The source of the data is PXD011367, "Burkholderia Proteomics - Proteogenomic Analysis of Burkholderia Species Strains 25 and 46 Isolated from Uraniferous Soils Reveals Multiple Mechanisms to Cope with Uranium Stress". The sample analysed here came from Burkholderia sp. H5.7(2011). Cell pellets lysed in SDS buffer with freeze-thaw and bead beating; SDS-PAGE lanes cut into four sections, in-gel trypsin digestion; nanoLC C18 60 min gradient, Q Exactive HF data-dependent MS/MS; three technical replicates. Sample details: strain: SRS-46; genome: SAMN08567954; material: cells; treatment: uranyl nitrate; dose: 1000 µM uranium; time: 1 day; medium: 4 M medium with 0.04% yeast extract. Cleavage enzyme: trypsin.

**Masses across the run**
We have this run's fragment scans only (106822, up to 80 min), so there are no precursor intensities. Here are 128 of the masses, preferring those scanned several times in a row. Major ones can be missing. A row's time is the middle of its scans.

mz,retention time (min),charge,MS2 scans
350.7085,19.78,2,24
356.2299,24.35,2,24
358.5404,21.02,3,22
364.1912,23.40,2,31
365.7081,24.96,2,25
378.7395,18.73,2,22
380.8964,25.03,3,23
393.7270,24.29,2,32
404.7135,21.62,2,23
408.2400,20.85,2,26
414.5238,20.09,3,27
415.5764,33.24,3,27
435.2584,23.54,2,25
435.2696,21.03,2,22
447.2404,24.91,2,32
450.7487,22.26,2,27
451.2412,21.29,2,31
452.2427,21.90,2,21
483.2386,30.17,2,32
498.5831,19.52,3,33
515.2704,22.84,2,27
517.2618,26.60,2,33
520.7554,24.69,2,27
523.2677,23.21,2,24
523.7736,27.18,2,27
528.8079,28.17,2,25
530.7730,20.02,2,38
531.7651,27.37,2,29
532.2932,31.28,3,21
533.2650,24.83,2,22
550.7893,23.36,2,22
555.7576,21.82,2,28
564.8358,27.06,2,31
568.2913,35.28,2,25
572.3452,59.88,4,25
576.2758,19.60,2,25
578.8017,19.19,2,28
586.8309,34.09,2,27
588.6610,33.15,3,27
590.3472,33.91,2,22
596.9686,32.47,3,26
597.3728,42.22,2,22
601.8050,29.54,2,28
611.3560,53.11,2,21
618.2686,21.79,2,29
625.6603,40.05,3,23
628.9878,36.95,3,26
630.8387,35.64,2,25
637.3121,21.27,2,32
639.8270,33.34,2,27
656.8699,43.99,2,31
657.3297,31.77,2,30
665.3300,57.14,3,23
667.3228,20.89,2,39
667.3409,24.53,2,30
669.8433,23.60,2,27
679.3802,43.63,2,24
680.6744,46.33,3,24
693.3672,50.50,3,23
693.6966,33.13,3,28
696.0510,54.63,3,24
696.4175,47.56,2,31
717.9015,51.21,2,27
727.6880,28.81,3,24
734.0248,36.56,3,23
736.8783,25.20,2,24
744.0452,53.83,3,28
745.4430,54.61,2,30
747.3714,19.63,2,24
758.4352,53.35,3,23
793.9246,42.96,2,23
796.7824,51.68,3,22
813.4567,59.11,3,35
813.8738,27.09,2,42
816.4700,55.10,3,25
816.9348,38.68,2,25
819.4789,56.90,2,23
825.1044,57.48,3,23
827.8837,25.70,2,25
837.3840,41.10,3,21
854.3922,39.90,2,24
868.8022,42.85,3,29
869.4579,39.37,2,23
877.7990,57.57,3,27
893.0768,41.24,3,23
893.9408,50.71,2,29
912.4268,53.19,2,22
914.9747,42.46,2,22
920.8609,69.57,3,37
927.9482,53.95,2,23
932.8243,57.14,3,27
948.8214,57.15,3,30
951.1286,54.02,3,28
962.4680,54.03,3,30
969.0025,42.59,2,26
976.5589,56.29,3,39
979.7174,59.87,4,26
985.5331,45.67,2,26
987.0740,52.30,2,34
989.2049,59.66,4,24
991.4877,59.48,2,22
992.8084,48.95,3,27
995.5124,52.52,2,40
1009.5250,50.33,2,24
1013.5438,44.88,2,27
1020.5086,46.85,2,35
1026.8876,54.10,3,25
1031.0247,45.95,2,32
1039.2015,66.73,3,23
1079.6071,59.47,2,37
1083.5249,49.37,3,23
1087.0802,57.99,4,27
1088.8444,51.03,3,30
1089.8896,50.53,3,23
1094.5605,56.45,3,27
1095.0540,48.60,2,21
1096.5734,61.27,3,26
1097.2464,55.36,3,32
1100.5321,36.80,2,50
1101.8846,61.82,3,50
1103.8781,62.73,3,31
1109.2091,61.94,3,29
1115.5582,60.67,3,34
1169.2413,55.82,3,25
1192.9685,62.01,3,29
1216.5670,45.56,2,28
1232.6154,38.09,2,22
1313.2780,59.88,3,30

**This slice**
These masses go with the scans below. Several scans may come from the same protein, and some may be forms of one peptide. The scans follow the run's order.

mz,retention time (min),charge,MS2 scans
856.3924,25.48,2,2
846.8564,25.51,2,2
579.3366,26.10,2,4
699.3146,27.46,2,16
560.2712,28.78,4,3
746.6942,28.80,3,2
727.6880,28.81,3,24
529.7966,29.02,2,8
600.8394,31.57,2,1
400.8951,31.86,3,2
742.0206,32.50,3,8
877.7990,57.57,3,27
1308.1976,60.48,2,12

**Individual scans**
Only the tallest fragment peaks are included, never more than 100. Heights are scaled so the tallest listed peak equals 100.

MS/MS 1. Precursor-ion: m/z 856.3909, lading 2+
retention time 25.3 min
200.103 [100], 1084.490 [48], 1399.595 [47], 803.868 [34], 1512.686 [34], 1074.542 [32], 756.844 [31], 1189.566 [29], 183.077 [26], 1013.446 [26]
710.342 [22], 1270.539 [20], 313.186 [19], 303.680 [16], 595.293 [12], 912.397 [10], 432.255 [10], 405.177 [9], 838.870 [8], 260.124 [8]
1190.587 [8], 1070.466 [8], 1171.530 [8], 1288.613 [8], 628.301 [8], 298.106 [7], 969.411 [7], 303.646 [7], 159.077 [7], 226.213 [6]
Hits:
1) AQIEE[Carbamidomethyl]ATSDYDREK, 70%
Identified fragments: 183.077 -> b2-NH3, 200.103 -> b2, 260.124 -> internal-ATS, 313.186 -> b3, 432.255 -> y3, 628.301 -> b5, 710.342 -> y5, 756.844 -> y12^2, 912.397 -> y7, 1013.446 -> y8, 1084.490 -> y9, 1270.539 -> y10, 1399.595 -> y11, 1512.686 -> y12

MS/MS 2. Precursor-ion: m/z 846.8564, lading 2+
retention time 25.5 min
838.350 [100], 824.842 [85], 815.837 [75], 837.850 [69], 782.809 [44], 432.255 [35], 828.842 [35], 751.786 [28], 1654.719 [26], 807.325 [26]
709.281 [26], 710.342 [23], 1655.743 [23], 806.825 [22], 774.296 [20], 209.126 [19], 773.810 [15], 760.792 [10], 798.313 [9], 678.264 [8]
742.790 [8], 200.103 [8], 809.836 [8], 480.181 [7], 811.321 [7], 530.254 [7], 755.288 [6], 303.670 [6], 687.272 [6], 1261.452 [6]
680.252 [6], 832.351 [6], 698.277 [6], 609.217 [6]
Hits:
1) AQIEEATSDYDREK with a calcium ion in place of two protons (+37.947 Da); the site is not settled, 90%
Identified fragments: 200.103 -> b2, 432.255 -> y3, 480.181 -> b4, 530.254 -> y4-NH3, 609.217 -> b5, 680.252 -> b6, 709.281 -> b12^2, 710.342 -> y5, 773.810 -> b13^2, 811.321 -> y13^2, 837.850 -> prec-H2O^2, 838.350 -> prec-NH3^2, 1261.452 -> b11

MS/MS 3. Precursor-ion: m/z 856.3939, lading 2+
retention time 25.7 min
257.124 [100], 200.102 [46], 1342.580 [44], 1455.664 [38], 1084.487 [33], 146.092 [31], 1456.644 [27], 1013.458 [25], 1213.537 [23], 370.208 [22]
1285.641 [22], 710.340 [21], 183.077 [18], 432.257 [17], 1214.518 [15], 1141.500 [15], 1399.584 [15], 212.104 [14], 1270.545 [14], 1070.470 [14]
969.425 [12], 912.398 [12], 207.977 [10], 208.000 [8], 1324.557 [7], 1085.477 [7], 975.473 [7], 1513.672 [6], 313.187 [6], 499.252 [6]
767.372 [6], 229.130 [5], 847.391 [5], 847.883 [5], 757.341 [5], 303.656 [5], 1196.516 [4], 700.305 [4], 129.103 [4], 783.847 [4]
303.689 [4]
Against scan 2, the neutral mass is about 19.08 Da heavier. Shared peaks include scan 2's y3 and y5. Shifted by that mass: that scan's b4 to 499.252.
Hits:
1) [Carbamidomethyl]-AQIEEATSDYDREK, 60%
2) AQIE[Carbamidomethyl]EATSDYDREK, 5%
Positional isomers that this scan does not fully resolve.
Identified fragments for the first candidate: 129.103 -> y1-H2O, 229.130 -> a2, 257.124 -> b2, 370.208 -> b3, 432.257 -> y3, 499.252 -> b4, 710.340 -> y5, 783.847 -> y13-NH3^2, 847.391 -> prec-H2O^2, 847.883 -> prec-NH3^2, 912.398 -> y7, 1013.458 -> y8, 1084.487 -> y9, 1196.516 -> y10-NH3, 1213.537 -> y10, 1324.557 -> y11-H2O, 1342.580 -> y11, 1455.664 -> y12

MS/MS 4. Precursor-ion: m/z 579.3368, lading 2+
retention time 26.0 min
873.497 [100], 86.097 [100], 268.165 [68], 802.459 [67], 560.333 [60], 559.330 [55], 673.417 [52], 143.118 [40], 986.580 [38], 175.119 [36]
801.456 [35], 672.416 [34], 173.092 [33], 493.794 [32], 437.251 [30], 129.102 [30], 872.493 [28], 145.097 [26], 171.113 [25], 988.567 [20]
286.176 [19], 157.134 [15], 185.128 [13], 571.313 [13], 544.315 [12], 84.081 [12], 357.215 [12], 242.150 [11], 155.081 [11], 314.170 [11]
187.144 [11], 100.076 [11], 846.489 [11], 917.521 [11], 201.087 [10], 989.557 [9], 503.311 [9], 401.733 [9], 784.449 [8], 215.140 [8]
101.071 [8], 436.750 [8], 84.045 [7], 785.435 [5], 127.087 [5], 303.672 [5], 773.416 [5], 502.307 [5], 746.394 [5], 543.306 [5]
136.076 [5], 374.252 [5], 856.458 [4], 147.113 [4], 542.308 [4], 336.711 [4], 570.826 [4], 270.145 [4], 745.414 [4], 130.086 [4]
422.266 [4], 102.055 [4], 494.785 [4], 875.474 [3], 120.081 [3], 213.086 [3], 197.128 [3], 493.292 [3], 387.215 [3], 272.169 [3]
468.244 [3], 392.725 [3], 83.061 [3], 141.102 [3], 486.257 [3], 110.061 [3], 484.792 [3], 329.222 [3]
Hits:
1) ATLAELGQAKR, 99%
Identified fragments: 84.045 -> Imm-E-H2O, 84.081 -> Imm-K-NH3, 86.097 -> Imm-L/I, 101.071 -> Imm-Q, 102.055 -> Imm-E, 145.097 -> a2, 155.081 -> b2-H2O, 173.092 -> b2, 175.119 -> y1, 268.165 -> b3-H2O, 286.176 -> b3, 314.170 -> internal-LAE, 336.711 -> y6^2, 357.215 -> b4, 374.252 -> y3, 436.750 -> y8^2, 468.244 -> b5-H2O, 486.257 -> b5, 493.292 -> y9^2, 502.307 -> y4, 542.308 -> y5-NH3, 559.330 -> y5, 570.826 -> prec-NH3^2, 672.416 -> y6, 801.456 -> y7, 872.493 -> y8

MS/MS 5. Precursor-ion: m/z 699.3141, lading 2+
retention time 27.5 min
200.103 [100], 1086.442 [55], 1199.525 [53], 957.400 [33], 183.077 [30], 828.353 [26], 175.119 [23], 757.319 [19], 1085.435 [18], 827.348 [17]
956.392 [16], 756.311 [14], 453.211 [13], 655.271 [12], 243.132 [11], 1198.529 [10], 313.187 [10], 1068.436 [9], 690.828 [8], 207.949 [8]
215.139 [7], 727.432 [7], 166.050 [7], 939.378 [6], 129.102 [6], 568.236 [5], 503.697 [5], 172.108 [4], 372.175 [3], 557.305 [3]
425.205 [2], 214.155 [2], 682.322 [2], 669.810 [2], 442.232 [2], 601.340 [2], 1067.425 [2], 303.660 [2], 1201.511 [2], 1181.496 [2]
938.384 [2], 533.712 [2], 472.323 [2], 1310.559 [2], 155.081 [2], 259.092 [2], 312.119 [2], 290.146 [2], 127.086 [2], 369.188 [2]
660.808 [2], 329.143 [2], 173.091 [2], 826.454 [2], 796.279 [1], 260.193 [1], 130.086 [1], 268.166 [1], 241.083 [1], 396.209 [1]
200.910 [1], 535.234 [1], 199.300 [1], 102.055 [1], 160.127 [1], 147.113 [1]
Hits:
1) AQIEEATSDYDR, 99%
Identified fragments: 102.055 -> Imm-E, 155.081 -> internal-AT-H2O, 172.108 -> a2, 173.091 -> internal-AT, 175.119 -> y1, 183.077 -> b2-NH3, 200.103 -> b2, 215.139 -> internal-IE-CO, 241.083 -> internal-EE-H2O, 243.132 -> internal-IE, 259.092 -> internal-EE, 290.146 -> y2, 313.187 -> b3, 372.175 -> internal-IEE, 425.205 -> b4-NH3, 442.232 -> b4, 453.211 -> y3, 568.236 -> y4, 655.271 -> y5, 756.311 -> y6, 827.348 -> y7, 938.384 -> y8-H2O, 939.378 -> y8-NH3, 956.392 -> y8, 1067.425 -> y9-H2O, 1085.435 -> y9, 1181.496 -> y10-NH3, 1198.529 -> y10

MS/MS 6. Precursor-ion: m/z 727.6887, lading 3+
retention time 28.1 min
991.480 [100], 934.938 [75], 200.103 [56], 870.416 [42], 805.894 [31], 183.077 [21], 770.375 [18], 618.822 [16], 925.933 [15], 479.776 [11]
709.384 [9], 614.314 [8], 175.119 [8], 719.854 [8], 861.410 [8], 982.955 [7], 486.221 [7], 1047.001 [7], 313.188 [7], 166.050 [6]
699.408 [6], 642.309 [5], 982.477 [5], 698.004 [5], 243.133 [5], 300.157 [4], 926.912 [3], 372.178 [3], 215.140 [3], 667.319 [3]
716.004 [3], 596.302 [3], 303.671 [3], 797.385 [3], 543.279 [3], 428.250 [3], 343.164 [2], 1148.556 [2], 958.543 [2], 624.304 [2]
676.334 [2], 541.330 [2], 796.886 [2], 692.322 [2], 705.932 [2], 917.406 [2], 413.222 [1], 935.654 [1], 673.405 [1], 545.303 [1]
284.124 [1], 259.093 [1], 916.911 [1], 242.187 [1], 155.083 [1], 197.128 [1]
Against scan 5, this peptide measures about 783.43 Da heavier. Recurring here: scan 5's b2, b3 and y1.
Hits:
1) AQIEEATSDYDREKLQER, 99%
Identified fragments: 175.119 -> y1, 183.077 -> b2-NH3, 200.103 -> b2, 215.140 -> internal-IE-CO, 242.187 -> internal-KL, 243.133 -> internal-IE, 259.093 -> internal-EE, 313.188 -> b3, 372.178 -> internal-IEE, 479.776 -> y7^2, 545.303 -> y4, 614.314 -> a6, 618.822 -> y9^2, 624.304 -> b6-H2O, 642.309 -> b6, 673.405 -> y5, 676.334 -> y10^2, 719.854 -> y11^2, 770.375 -> y12^2, 796.886 -> y13-H2O^2, 797.385 -> y13-NH3^2, 805.894 -> y13^2, 861.410 -> y14-H2O^2, 870.416 -> y14^2, 925.933 -> y15-H2O^2, 934.938 -> y15^2, 958.543 -> y7, 982.477 -> y16-H2O^2, 991.480 -> y16^2, 1047.001 -> y17-NH3^2

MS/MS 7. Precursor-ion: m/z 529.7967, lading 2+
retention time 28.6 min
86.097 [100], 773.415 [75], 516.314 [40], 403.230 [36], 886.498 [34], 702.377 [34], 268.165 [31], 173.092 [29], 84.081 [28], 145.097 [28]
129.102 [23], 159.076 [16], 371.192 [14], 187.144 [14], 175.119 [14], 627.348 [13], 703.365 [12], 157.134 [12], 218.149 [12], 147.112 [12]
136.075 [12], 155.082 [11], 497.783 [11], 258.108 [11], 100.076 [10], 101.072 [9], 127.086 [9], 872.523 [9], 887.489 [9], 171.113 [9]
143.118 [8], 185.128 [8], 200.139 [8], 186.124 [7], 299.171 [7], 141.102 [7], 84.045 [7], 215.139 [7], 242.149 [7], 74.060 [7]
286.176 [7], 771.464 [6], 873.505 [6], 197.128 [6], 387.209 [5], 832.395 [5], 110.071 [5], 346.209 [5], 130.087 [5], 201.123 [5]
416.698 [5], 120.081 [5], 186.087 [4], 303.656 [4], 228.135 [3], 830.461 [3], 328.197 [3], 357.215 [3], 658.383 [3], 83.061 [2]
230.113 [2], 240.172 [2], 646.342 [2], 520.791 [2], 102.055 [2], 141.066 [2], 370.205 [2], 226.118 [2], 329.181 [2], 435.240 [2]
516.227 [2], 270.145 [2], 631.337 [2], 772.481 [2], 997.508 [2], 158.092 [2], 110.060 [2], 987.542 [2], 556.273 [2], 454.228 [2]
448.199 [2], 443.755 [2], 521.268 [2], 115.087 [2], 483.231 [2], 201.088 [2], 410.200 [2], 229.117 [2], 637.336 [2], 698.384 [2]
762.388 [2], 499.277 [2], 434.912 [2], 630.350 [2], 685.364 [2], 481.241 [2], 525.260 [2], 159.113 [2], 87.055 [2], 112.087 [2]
Against scan 4, the neutral mass is about 99.08 Da lighter. Shared peaks include scan 4's b2, b3 and b4. Shifted by that mass, divided by the ion's charge: scan 4's y4 to 403.230, y7 to 702.377 (y6 here), y8 to 773.415 (y7 here), y8^2 to 387.209 (y7^2 here), y9^2 to 443.755 (y8^2 here).
Hits:
1) ATLAE[Carbamidomethyl]LGQAK, 90%
Identified fragments: 74.060 -> Imm-T, 84.045 -> Imm-Q-NH3, 84.081 -> Imm-K-NH3, 86.097 -> Imm-L/I, 101.072 -> Imm-Q, 129.102 -> y1-H2O, 130.087 -> y1-NH3, 143.118 -> internal-LG-CO, 145.097 -> a2, 147.112 -> y1, 155.082 -> b2-H2O, 157.134 -> internal-LA-CO, 158.092 -> internal-GQ-CO, 171.113 -> internal-LG, 173.092 -> b2, 185.128 -> internal-LA, 186.087 -> internal-GQ, 187.144 -> internal-TL-CO, 197.128 -> internal-TL-H2O, 200.139 -> y2-H2O, 201.123 -> y2-NH3, 215.139 -> internal-TL, 218.149 -> y2, 230.113 -> internal-AE[Carbamidomethyl]-CO, 258.108 -> internal-AE[Carbamidomethyl], 268.165 -> b3-H2O, 286.176 -> b3, 299.171 -> internal-LGQ, 328.197 -> y3-H2O, 329.181 -> y3-NH3, 346.209 -> y3, 357.215 -> b4, 370.205 -> internal-LGQA, 371.192 -> internal-LAE[Carbamidomethyl], 387.209 -> y7^2, 403.230 -> y4, 435.240 -> y8-NH3^2, 443.755 -> y8^2, 516.314 -> y5, 520.791 -> prec-H2O^2, 702.377 -> y6, 773.415 -> y7, 886.498 -> y8, 987.542 -> y9

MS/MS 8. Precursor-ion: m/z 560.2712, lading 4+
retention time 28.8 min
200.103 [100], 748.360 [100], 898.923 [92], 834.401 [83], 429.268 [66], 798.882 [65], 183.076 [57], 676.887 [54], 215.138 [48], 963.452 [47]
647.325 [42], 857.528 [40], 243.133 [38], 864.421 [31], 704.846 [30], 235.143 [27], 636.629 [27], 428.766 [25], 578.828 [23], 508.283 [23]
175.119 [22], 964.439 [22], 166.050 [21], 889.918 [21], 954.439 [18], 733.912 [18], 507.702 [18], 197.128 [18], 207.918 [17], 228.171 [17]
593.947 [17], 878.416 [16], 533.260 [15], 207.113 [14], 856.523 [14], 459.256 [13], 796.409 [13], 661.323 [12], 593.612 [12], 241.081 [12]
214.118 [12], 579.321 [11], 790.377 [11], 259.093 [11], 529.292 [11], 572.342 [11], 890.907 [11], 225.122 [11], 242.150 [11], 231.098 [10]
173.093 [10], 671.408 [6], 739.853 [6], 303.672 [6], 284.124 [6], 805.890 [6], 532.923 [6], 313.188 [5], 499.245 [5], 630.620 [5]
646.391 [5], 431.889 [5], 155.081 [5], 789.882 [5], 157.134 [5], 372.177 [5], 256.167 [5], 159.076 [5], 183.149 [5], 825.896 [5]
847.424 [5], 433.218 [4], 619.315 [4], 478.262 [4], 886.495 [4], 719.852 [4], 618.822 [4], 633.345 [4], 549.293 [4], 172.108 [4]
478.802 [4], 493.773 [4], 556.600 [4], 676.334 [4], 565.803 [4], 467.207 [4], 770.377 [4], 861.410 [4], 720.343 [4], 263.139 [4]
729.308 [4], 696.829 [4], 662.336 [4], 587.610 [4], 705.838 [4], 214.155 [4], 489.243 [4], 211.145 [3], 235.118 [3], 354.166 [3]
Against scan 6, the neutral mass is about 57.01 Da heavier. The peaks in common include scan 6's b2, b3 and y1. Shifted by that mass, divided by the ion's charge: that scan's y7^2 to 508.283, y9^2 to 647.325, y10^2 to 704.846, y11^2 to 748.360, y12^2 to 798.882.
Hits:
1) AQIEEATSDYDREKLQE[Carbamidomethyl]R, 60%
2) AQIEEATSDYDRE[Carbamidomethyl]KLQER, 10%
Positional isomers that this scan does not fully resolve.
Identified fragments for the first candidate: 155.081 -> internal-AT-H2O, 172.108 -> a2, 173.093 -> internal-AT, 175.119 -> y1, 183.076 -> b2-NH3, 200.103 -> b2, 214.155 -> internal-QI-CO, 215.138 -> internal-IE-CO, 225.122 -> internal-IE-H2O, 231.098 -> internal-EE-CO, 241.081 -> internal-EE-H2O, 242.150 -> internal-QI, 243.133 -> internal-IE, 259.093 -> internal-EE, 313.188 -> b3, 354.166 -> internal-IEE-H2O, 372.177 -> internal-IEE, 431.889 -> y9^3, 489.243 -> y3, 499.245 -> y11^3, 508.283 -> y7^2, 532.923 -> y12^3, 556.600 -> y13^3, 565.803 -> y8^2, 647.325 -> y9^2, 704.846 -> y10^2, 739.853 -> y11-NH3^2, 748.360 -> y11^2, 789.882 -> y12-H2O^2, 790.377 -> y12-NH3^2, 798.882 -> y12^2, 825.896 -> y13-NH3^2, 834.401 -> y13^2, 889.918 -> y14-H2O^2, 898.923 -> y14^2, 954.439 -> y15-H2O^2, 963.452 -> y15^2

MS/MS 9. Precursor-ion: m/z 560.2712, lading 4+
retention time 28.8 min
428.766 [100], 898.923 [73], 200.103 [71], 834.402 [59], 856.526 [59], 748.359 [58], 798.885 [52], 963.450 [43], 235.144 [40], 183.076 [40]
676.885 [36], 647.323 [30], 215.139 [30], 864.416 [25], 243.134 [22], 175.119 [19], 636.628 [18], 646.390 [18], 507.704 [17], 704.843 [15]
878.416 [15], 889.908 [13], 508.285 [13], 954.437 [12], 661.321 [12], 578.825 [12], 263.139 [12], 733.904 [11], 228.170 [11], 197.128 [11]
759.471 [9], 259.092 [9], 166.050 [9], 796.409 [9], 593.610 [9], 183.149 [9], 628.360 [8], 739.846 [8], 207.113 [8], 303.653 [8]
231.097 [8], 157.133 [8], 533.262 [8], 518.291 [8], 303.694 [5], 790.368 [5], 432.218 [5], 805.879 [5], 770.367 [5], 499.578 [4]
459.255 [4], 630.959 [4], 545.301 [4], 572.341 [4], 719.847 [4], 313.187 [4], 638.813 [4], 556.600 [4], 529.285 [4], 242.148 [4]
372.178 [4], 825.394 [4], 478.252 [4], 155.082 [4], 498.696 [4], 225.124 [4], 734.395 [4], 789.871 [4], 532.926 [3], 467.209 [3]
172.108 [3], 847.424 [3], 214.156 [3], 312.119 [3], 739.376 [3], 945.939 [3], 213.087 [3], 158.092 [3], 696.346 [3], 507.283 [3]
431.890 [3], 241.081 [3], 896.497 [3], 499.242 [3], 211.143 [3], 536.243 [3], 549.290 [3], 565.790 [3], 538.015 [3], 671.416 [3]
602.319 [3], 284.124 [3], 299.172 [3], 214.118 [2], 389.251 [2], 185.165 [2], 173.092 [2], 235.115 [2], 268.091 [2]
Relative to scan 6, this peptide measures about 57.01 Da heavier. Shared peaks include that scan's b2, b3, y1 and y4. Shifted by that mass, divided by the ion's charge: scan 6's y7^2 to 508.285, y9^2 to 647.323, y10^2 to 704.843, y11^2 to 748.359, y12^2 to 798.885.
Hits:
1) AQIEEATSDYDRE[Carbamidomethyl]KLQER, 50%
2) AQIEEATSDYDREK[Carbamidomethyl]LQER, 15%
Positional isomers that this scan does not fully resolve.
Identified fragments for the first candidate: 155.082 -> internal-AT-H2O, 158.092 -> y1-NH3, 172.108 -> a2, 173.092 -> internal-AT, 175.119 -> y1, 183.076 -> b2-NH3, 200.103 -> b2, 214.156 -> internal-QI-CO, 215.139 -> internal-IE-CO, 225.124 -> internal-IE-H2O, 231.097 -> internal-EE-CO, 241.081 -> internal-EE-H2O, 242.148 -> internal-QI, 243.134 -> internal-IE, 259.092 -> internal-EE, 313.187 -> b3, 372.178 -> internal-IEE, 431.890 -> y9^3, 432.218 -> y3, 499.242 -> y11^3, 499.578 -> y11^3+i, 508.285 -> y7^2, 532.926 -> y12^3, 545.301 -> y4, 556.600 -> y13^3, 638.813 -> y9-NH3^2, 647.323 -> y9^2, 704.843 -> y10^2, 739.846 -> y11-NH3^2, 748.359 -> y11^2, 789.871 -> y12-H2O^2, 790.368 -> y12-NH3^2, 798.885 -> y12^2, 825.394 -> y13-H2O^2, 834.402 -> y13^2, 889.908 -> y14-H2O^2, 898.923 -> y14^2, 954.437 -> y15-H2O^2, 963.450 -> y15^2

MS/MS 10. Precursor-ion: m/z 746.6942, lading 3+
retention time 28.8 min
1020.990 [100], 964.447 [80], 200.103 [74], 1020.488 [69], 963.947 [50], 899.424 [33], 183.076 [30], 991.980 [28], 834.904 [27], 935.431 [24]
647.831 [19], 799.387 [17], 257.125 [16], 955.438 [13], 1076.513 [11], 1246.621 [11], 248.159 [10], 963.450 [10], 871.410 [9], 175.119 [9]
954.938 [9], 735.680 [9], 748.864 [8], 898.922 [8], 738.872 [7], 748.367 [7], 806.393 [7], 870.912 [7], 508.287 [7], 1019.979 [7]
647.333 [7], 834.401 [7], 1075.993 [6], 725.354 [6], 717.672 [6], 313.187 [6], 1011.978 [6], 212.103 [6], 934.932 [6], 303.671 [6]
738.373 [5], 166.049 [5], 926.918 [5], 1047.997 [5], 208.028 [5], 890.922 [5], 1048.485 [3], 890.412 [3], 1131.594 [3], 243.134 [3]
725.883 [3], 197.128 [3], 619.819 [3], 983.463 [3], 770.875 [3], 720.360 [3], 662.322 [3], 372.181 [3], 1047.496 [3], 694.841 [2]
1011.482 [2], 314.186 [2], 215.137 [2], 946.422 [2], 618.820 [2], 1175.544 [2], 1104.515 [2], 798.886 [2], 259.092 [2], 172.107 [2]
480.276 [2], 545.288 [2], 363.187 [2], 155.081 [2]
Hits:
1) AQIEEATSDYDRE[Carbamidomethyl]KLQER, 30%
2) AQIEEATSDYDREKLQE[Carbamidomethyl]R, 25%
3) AQIEEATSDYDREK[Carbamidomethyl]LQER, 10%
Positional isomers that this scan does not fully resolve.
Identified fragments for the first candidate: 172.107 -> a2, 175.119 -> y1, 183.076 -> b2-NH3, 200.103 -> b2, 313.187 -> b3, 508.287 -> y7^2, 647.333 -> y9^2, 725.354 -> b7-H2O, 748.367 -> y11^2, 748.864 -> y11^2+i, 798.886 -> y12^2, 834.401 -> y13^2, 890.412 -> y14-NH3^2, 890.922 -> y14-NH3^2+i, 898.922 -> y14^2, 954.938 -> y15-NH3^2, 955.438 -> y15-NH3^2+i, 963.450 -> y15^2, 1011.482 -> y16-NH3^2, 1019.979 -> y16^2

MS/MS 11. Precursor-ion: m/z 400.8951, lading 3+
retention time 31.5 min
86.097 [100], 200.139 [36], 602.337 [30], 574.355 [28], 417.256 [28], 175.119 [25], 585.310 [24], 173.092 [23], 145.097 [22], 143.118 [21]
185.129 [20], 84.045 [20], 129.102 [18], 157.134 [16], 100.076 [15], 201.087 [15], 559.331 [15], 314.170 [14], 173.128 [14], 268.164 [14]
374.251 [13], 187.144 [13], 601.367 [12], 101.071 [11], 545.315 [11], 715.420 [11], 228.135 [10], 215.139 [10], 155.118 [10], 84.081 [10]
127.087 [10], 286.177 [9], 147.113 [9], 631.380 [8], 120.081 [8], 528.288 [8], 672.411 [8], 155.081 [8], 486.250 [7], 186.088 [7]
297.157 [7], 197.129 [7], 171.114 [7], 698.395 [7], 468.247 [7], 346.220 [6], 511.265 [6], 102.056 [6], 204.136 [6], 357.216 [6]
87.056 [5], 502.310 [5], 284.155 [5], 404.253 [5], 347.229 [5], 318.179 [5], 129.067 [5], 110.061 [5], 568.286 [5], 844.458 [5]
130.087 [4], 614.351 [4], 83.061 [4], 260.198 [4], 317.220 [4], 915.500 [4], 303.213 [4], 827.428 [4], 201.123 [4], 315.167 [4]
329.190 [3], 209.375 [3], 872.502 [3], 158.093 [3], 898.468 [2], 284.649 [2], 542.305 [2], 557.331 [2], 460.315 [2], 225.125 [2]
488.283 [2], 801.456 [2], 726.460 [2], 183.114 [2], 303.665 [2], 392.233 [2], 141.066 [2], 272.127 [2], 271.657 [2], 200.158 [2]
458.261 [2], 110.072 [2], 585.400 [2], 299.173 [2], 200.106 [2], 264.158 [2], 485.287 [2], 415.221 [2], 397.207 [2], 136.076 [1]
Against scan 4, the neutral mass is about 43.00 Da heavier. Shared peaks include that scan's b2, b3, b4, b5 and y1. Moved by the same mass: scan 4's y3 to 417.256, y4 to 545.315, y5 to 602.337, y6 to 715.420, y7 to 844.458.
Hits:
1) ATLAELGQAK[Carbamyl]R, 90%
Identified fragments: 84.045 -> Imm-E-H2O, 86.097 -> Imm-L/I, 101.071 -> Imm-Q, 102.056 -> Imm-E, 143.118 -> internal-LG-CO, 145.097 -> a2, 155.081 -> b2-H2O, 157.134 -> internal-LA-CO, 158.093 -> y1-NH3, 171.114 -> internal-LG, 173.092 -> b2, 175.119 -> y1, 185.129 -> internal-LA, 186.088 -> internal-GQ, 187.144 -> internal-TL-CO, 197.129 -> internal-TL-H2O, 201.087 -> internal-AE, 215.139 -> internal-TL, 268.164 -> b3-H2O, 286.177 -> b3, 299.173 -> internal-LGQ, 314.170 -> internal-LAE, 329.190 -> y2-NH3, 346.220 -> y2, 357.216 -> b4, 415.221 -> internal-TLAE, 417.256 -> y3, 458.261 -> a5, 468.247 -> b5-H2O, 486.250 -> b5, 528.288 -> y4-NH3, 545.315 -> y4, 585.310 -> y5-NH3, 602.337 -> y5, 698.395 -> y6-NH3, 715.420 -> y6, 844.458 -> y7, 898.468 -> y8-NH3, 915.500 -> y8

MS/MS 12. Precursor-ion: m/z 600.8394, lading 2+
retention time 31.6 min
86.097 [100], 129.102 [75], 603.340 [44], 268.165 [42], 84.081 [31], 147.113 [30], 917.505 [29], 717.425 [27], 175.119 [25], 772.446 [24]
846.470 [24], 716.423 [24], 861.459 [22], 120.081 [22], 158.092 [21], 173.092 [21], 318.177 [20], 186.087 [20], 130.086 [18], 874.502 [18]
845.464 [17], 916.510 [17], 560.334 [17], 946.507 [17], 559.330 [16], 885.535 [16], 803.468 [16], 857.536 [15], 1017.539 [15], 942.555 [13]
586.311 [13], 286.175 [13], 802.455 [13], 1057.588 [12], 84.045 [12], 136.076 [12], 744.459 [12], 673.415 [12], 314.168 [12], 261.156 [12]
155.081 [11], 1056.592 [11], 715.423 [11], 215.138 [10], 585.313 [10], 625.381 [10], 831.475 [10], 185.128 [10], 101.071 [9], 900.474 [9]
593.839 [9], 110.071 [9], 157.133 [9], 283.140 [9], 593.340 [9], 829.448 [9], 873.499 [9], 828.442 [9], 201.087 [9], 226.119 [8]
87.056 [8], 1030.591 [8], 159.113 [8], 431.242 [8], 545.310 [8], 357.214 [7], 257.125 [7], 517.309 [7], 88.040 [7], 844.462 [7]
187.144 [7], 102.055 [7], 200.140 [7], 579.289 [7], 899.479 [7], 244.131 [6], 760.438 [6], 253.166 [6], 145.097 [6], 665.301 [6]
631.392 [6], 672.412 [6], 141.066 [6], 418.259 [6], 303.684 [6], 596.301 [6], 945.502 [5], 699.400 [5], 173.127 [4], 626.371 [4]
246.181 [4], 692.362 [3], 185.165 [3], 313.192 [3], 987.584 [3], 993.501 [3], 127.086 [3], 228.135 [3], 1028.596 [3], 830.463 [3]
Same neutral mass as scan 11, in a different charge state and at about the same time. Shared peaks include scan 11's b2, b3, b4, y1, y4, y6 and y7.
Hits:
1) ATLAELGQAK[Carbamyl]R, 85%
Identified fragments: 84.045 -> Imm-E-H2O, 86.097 -> Imm-L/I, 101.071 -> Imm-Q, 102.055 -> Imm-E, 145.097 -> a2, 155.081 -> b2-H2O, 158.092 -> y1-NH3, 173.092 -> b2, 175.119 -> y1, 257.125 -> internal-GQA, 268.165 -> b3-H2O, 286.175 -> b3, 314.168 -> internal-LAE, 357.214 -> b4, 545.310 -> y4, 585.313 -> y5-NH3, 715.423 -> y6, 844.462 -> y7, 1028.596 -> y9

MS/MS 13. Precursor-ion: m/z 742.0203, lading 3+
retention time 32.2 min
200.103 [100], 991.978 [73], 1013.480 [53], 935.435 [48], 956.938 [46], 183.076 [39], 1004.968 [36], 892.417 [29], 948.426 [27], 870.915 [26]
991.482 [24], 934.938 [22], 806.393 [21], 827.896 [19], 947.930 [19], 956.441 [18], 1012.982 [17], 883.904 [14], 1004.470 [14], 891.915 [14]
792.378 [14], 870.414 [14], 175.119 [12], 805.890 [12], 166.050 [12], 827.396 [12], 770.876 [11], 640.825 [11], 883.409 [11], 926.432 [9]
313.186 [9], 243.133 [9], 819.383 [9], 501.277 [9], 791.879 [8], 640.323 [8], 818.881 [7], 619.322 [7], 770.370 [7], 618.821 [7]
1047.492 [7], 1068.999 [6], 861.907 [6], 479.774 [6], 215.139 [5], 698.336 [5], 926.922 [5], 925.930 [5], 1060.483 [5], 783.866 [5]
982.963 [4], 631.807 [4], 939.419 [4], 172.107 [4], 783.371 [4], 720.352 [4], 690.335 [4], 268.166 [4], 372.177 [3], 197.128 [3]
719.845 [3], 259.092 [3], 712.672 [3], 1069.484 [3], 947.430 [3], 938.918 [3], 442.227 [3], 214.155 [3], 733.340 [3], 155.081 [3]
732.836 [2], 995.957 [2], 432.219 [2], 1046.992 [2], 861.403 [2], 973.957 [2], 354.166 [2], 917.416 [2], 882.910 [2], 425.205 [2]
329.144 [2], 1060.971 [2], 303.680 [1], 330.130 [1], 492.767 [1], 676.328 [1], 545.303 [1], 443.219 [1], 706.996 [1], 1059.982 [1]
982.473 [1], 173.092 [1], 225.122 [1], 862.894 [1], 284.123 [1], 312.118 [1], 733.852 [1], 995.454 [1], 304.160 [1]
Hits: none found

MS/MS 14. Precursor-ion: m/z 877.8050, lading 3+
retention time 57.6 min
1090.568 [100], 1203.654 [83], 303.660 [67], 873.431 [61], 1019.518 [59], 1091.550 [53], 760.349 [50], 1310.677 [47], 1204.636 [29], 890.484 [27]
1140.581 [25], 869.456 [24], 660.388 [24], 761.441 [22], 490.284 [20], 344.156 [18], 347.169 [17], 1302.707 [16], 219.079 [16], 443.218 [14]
Hits:
1) AM[Oxidation]LEDIAILTGGQVIAEETGLTLEK, 90%
Identified fragments: 219.079 -> b2, 344.156 -> internal-TGGQ, 490.284 -> y4, 660.388 -> y6, 760.349 -> b7, 761.441 -> y7, 873.431 -> b8, 890.484 -> y8, 1019.518 -> y9, 1090.568 -> y10, 1203.654 -> y11, 1302.707 -> y12

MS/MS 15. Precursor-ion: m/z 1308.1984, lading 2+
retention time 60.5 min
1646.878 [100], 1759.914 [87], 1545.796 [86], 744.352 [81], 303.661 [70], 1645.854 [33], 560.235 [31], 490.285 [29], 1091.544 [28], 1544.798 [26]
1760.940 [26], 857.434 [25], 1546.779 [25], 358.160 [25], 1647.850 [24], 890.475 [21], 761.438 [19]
Against scan 14, this peptide measures about 16.01 Da lighter. The peaks in common include that scan's y4, y7 and y8. Shifted by that mass: that scan's b7 to 744.352, b8 to 857.434.
Hits:
1) AMLEDIAILTGGQVIAEETGLTLEK, 90%
Identified fragments: 358.160 -> internal-LED, 490.285 -> y4, 560.235 -> b5, 744.352 -> b7, 761.438 -> y7, 857.434 -> b8, 890.475 -> y8, 1544.798 -> y15, 1645.854 -> y16

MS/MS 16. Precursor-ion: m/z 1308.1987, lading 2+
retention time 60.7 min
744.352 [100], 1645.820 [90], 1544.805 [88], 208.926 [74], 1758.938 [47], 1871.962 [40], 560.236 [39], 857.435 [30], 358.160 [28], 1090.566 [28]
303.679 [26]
Same precursor as scan 15 and at about the same time. Shared peaks include scan 15's b5, b7, b8 and y15.
Hits:
1) AMLEDIAILTGGQVIAEETGLTLEK, 60%
Identified fragments: 358.160 -> internal-LED, 560.236 -> b5, 744.352 -> b7, 857.435 -> b8, 1090.566 -> y10, 1544.805 -> y15, 1758.938 -> y17

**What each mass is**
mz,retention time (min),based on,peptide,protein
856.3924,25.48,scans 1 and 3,AQIEE[Carbamidomethyl]ATSDYDREK (uncertain),"groEL, if the peptide is right"
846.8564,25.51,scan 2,AQIEEATSDYDREK with a calcium ion in place of two protons (+37.947 Da) (unlocalised),groEL
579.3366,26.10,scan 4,ATLAELGQAKR,groEL
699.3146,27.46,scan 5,AQIEEATSDYDR,groEL
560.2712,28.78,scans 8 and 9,AQIEEATSDYDREKLQE[Carbamidomethyl]R (uncertain),"groEL, if the peptide is right"
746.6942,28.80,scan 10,AQIEEATSDYDRE[Carbamidomethyl]KLQER (only a guess),"groEL, if the peptide is right"
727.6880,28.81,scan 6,AQIEEATSDYDREKLQER,groEL
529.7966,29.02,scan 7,ATLAE[Carbamidomethyl]LGQAK,groEL
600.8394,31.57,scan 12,ATLAELGQAK[Carbamyl]R,groEL
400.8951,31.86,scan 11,ATLAELGQAK[Carbamyl]R,groEL
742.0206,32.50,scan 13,unknown,-
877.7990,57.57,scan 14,AM[Oxidation]LEDIAILTGGQVIAEETGLTLEK,groEL
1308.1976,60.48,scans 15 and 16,AMLEDIAILTGGQVIAEETGLTLEK,groEL

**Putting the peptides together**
- Scans 2, 4, 5, 6, 7, 11, 12, 14 and 15: 6 peptides of Chaperonin GroEL (groEL, Q9ZFE0, Burkholderia cepacia). These scans cover residues 287-322 and 351-368 of its 546 residues. Scans 1, 3, 8, 9, 10 and 16 may belong here too.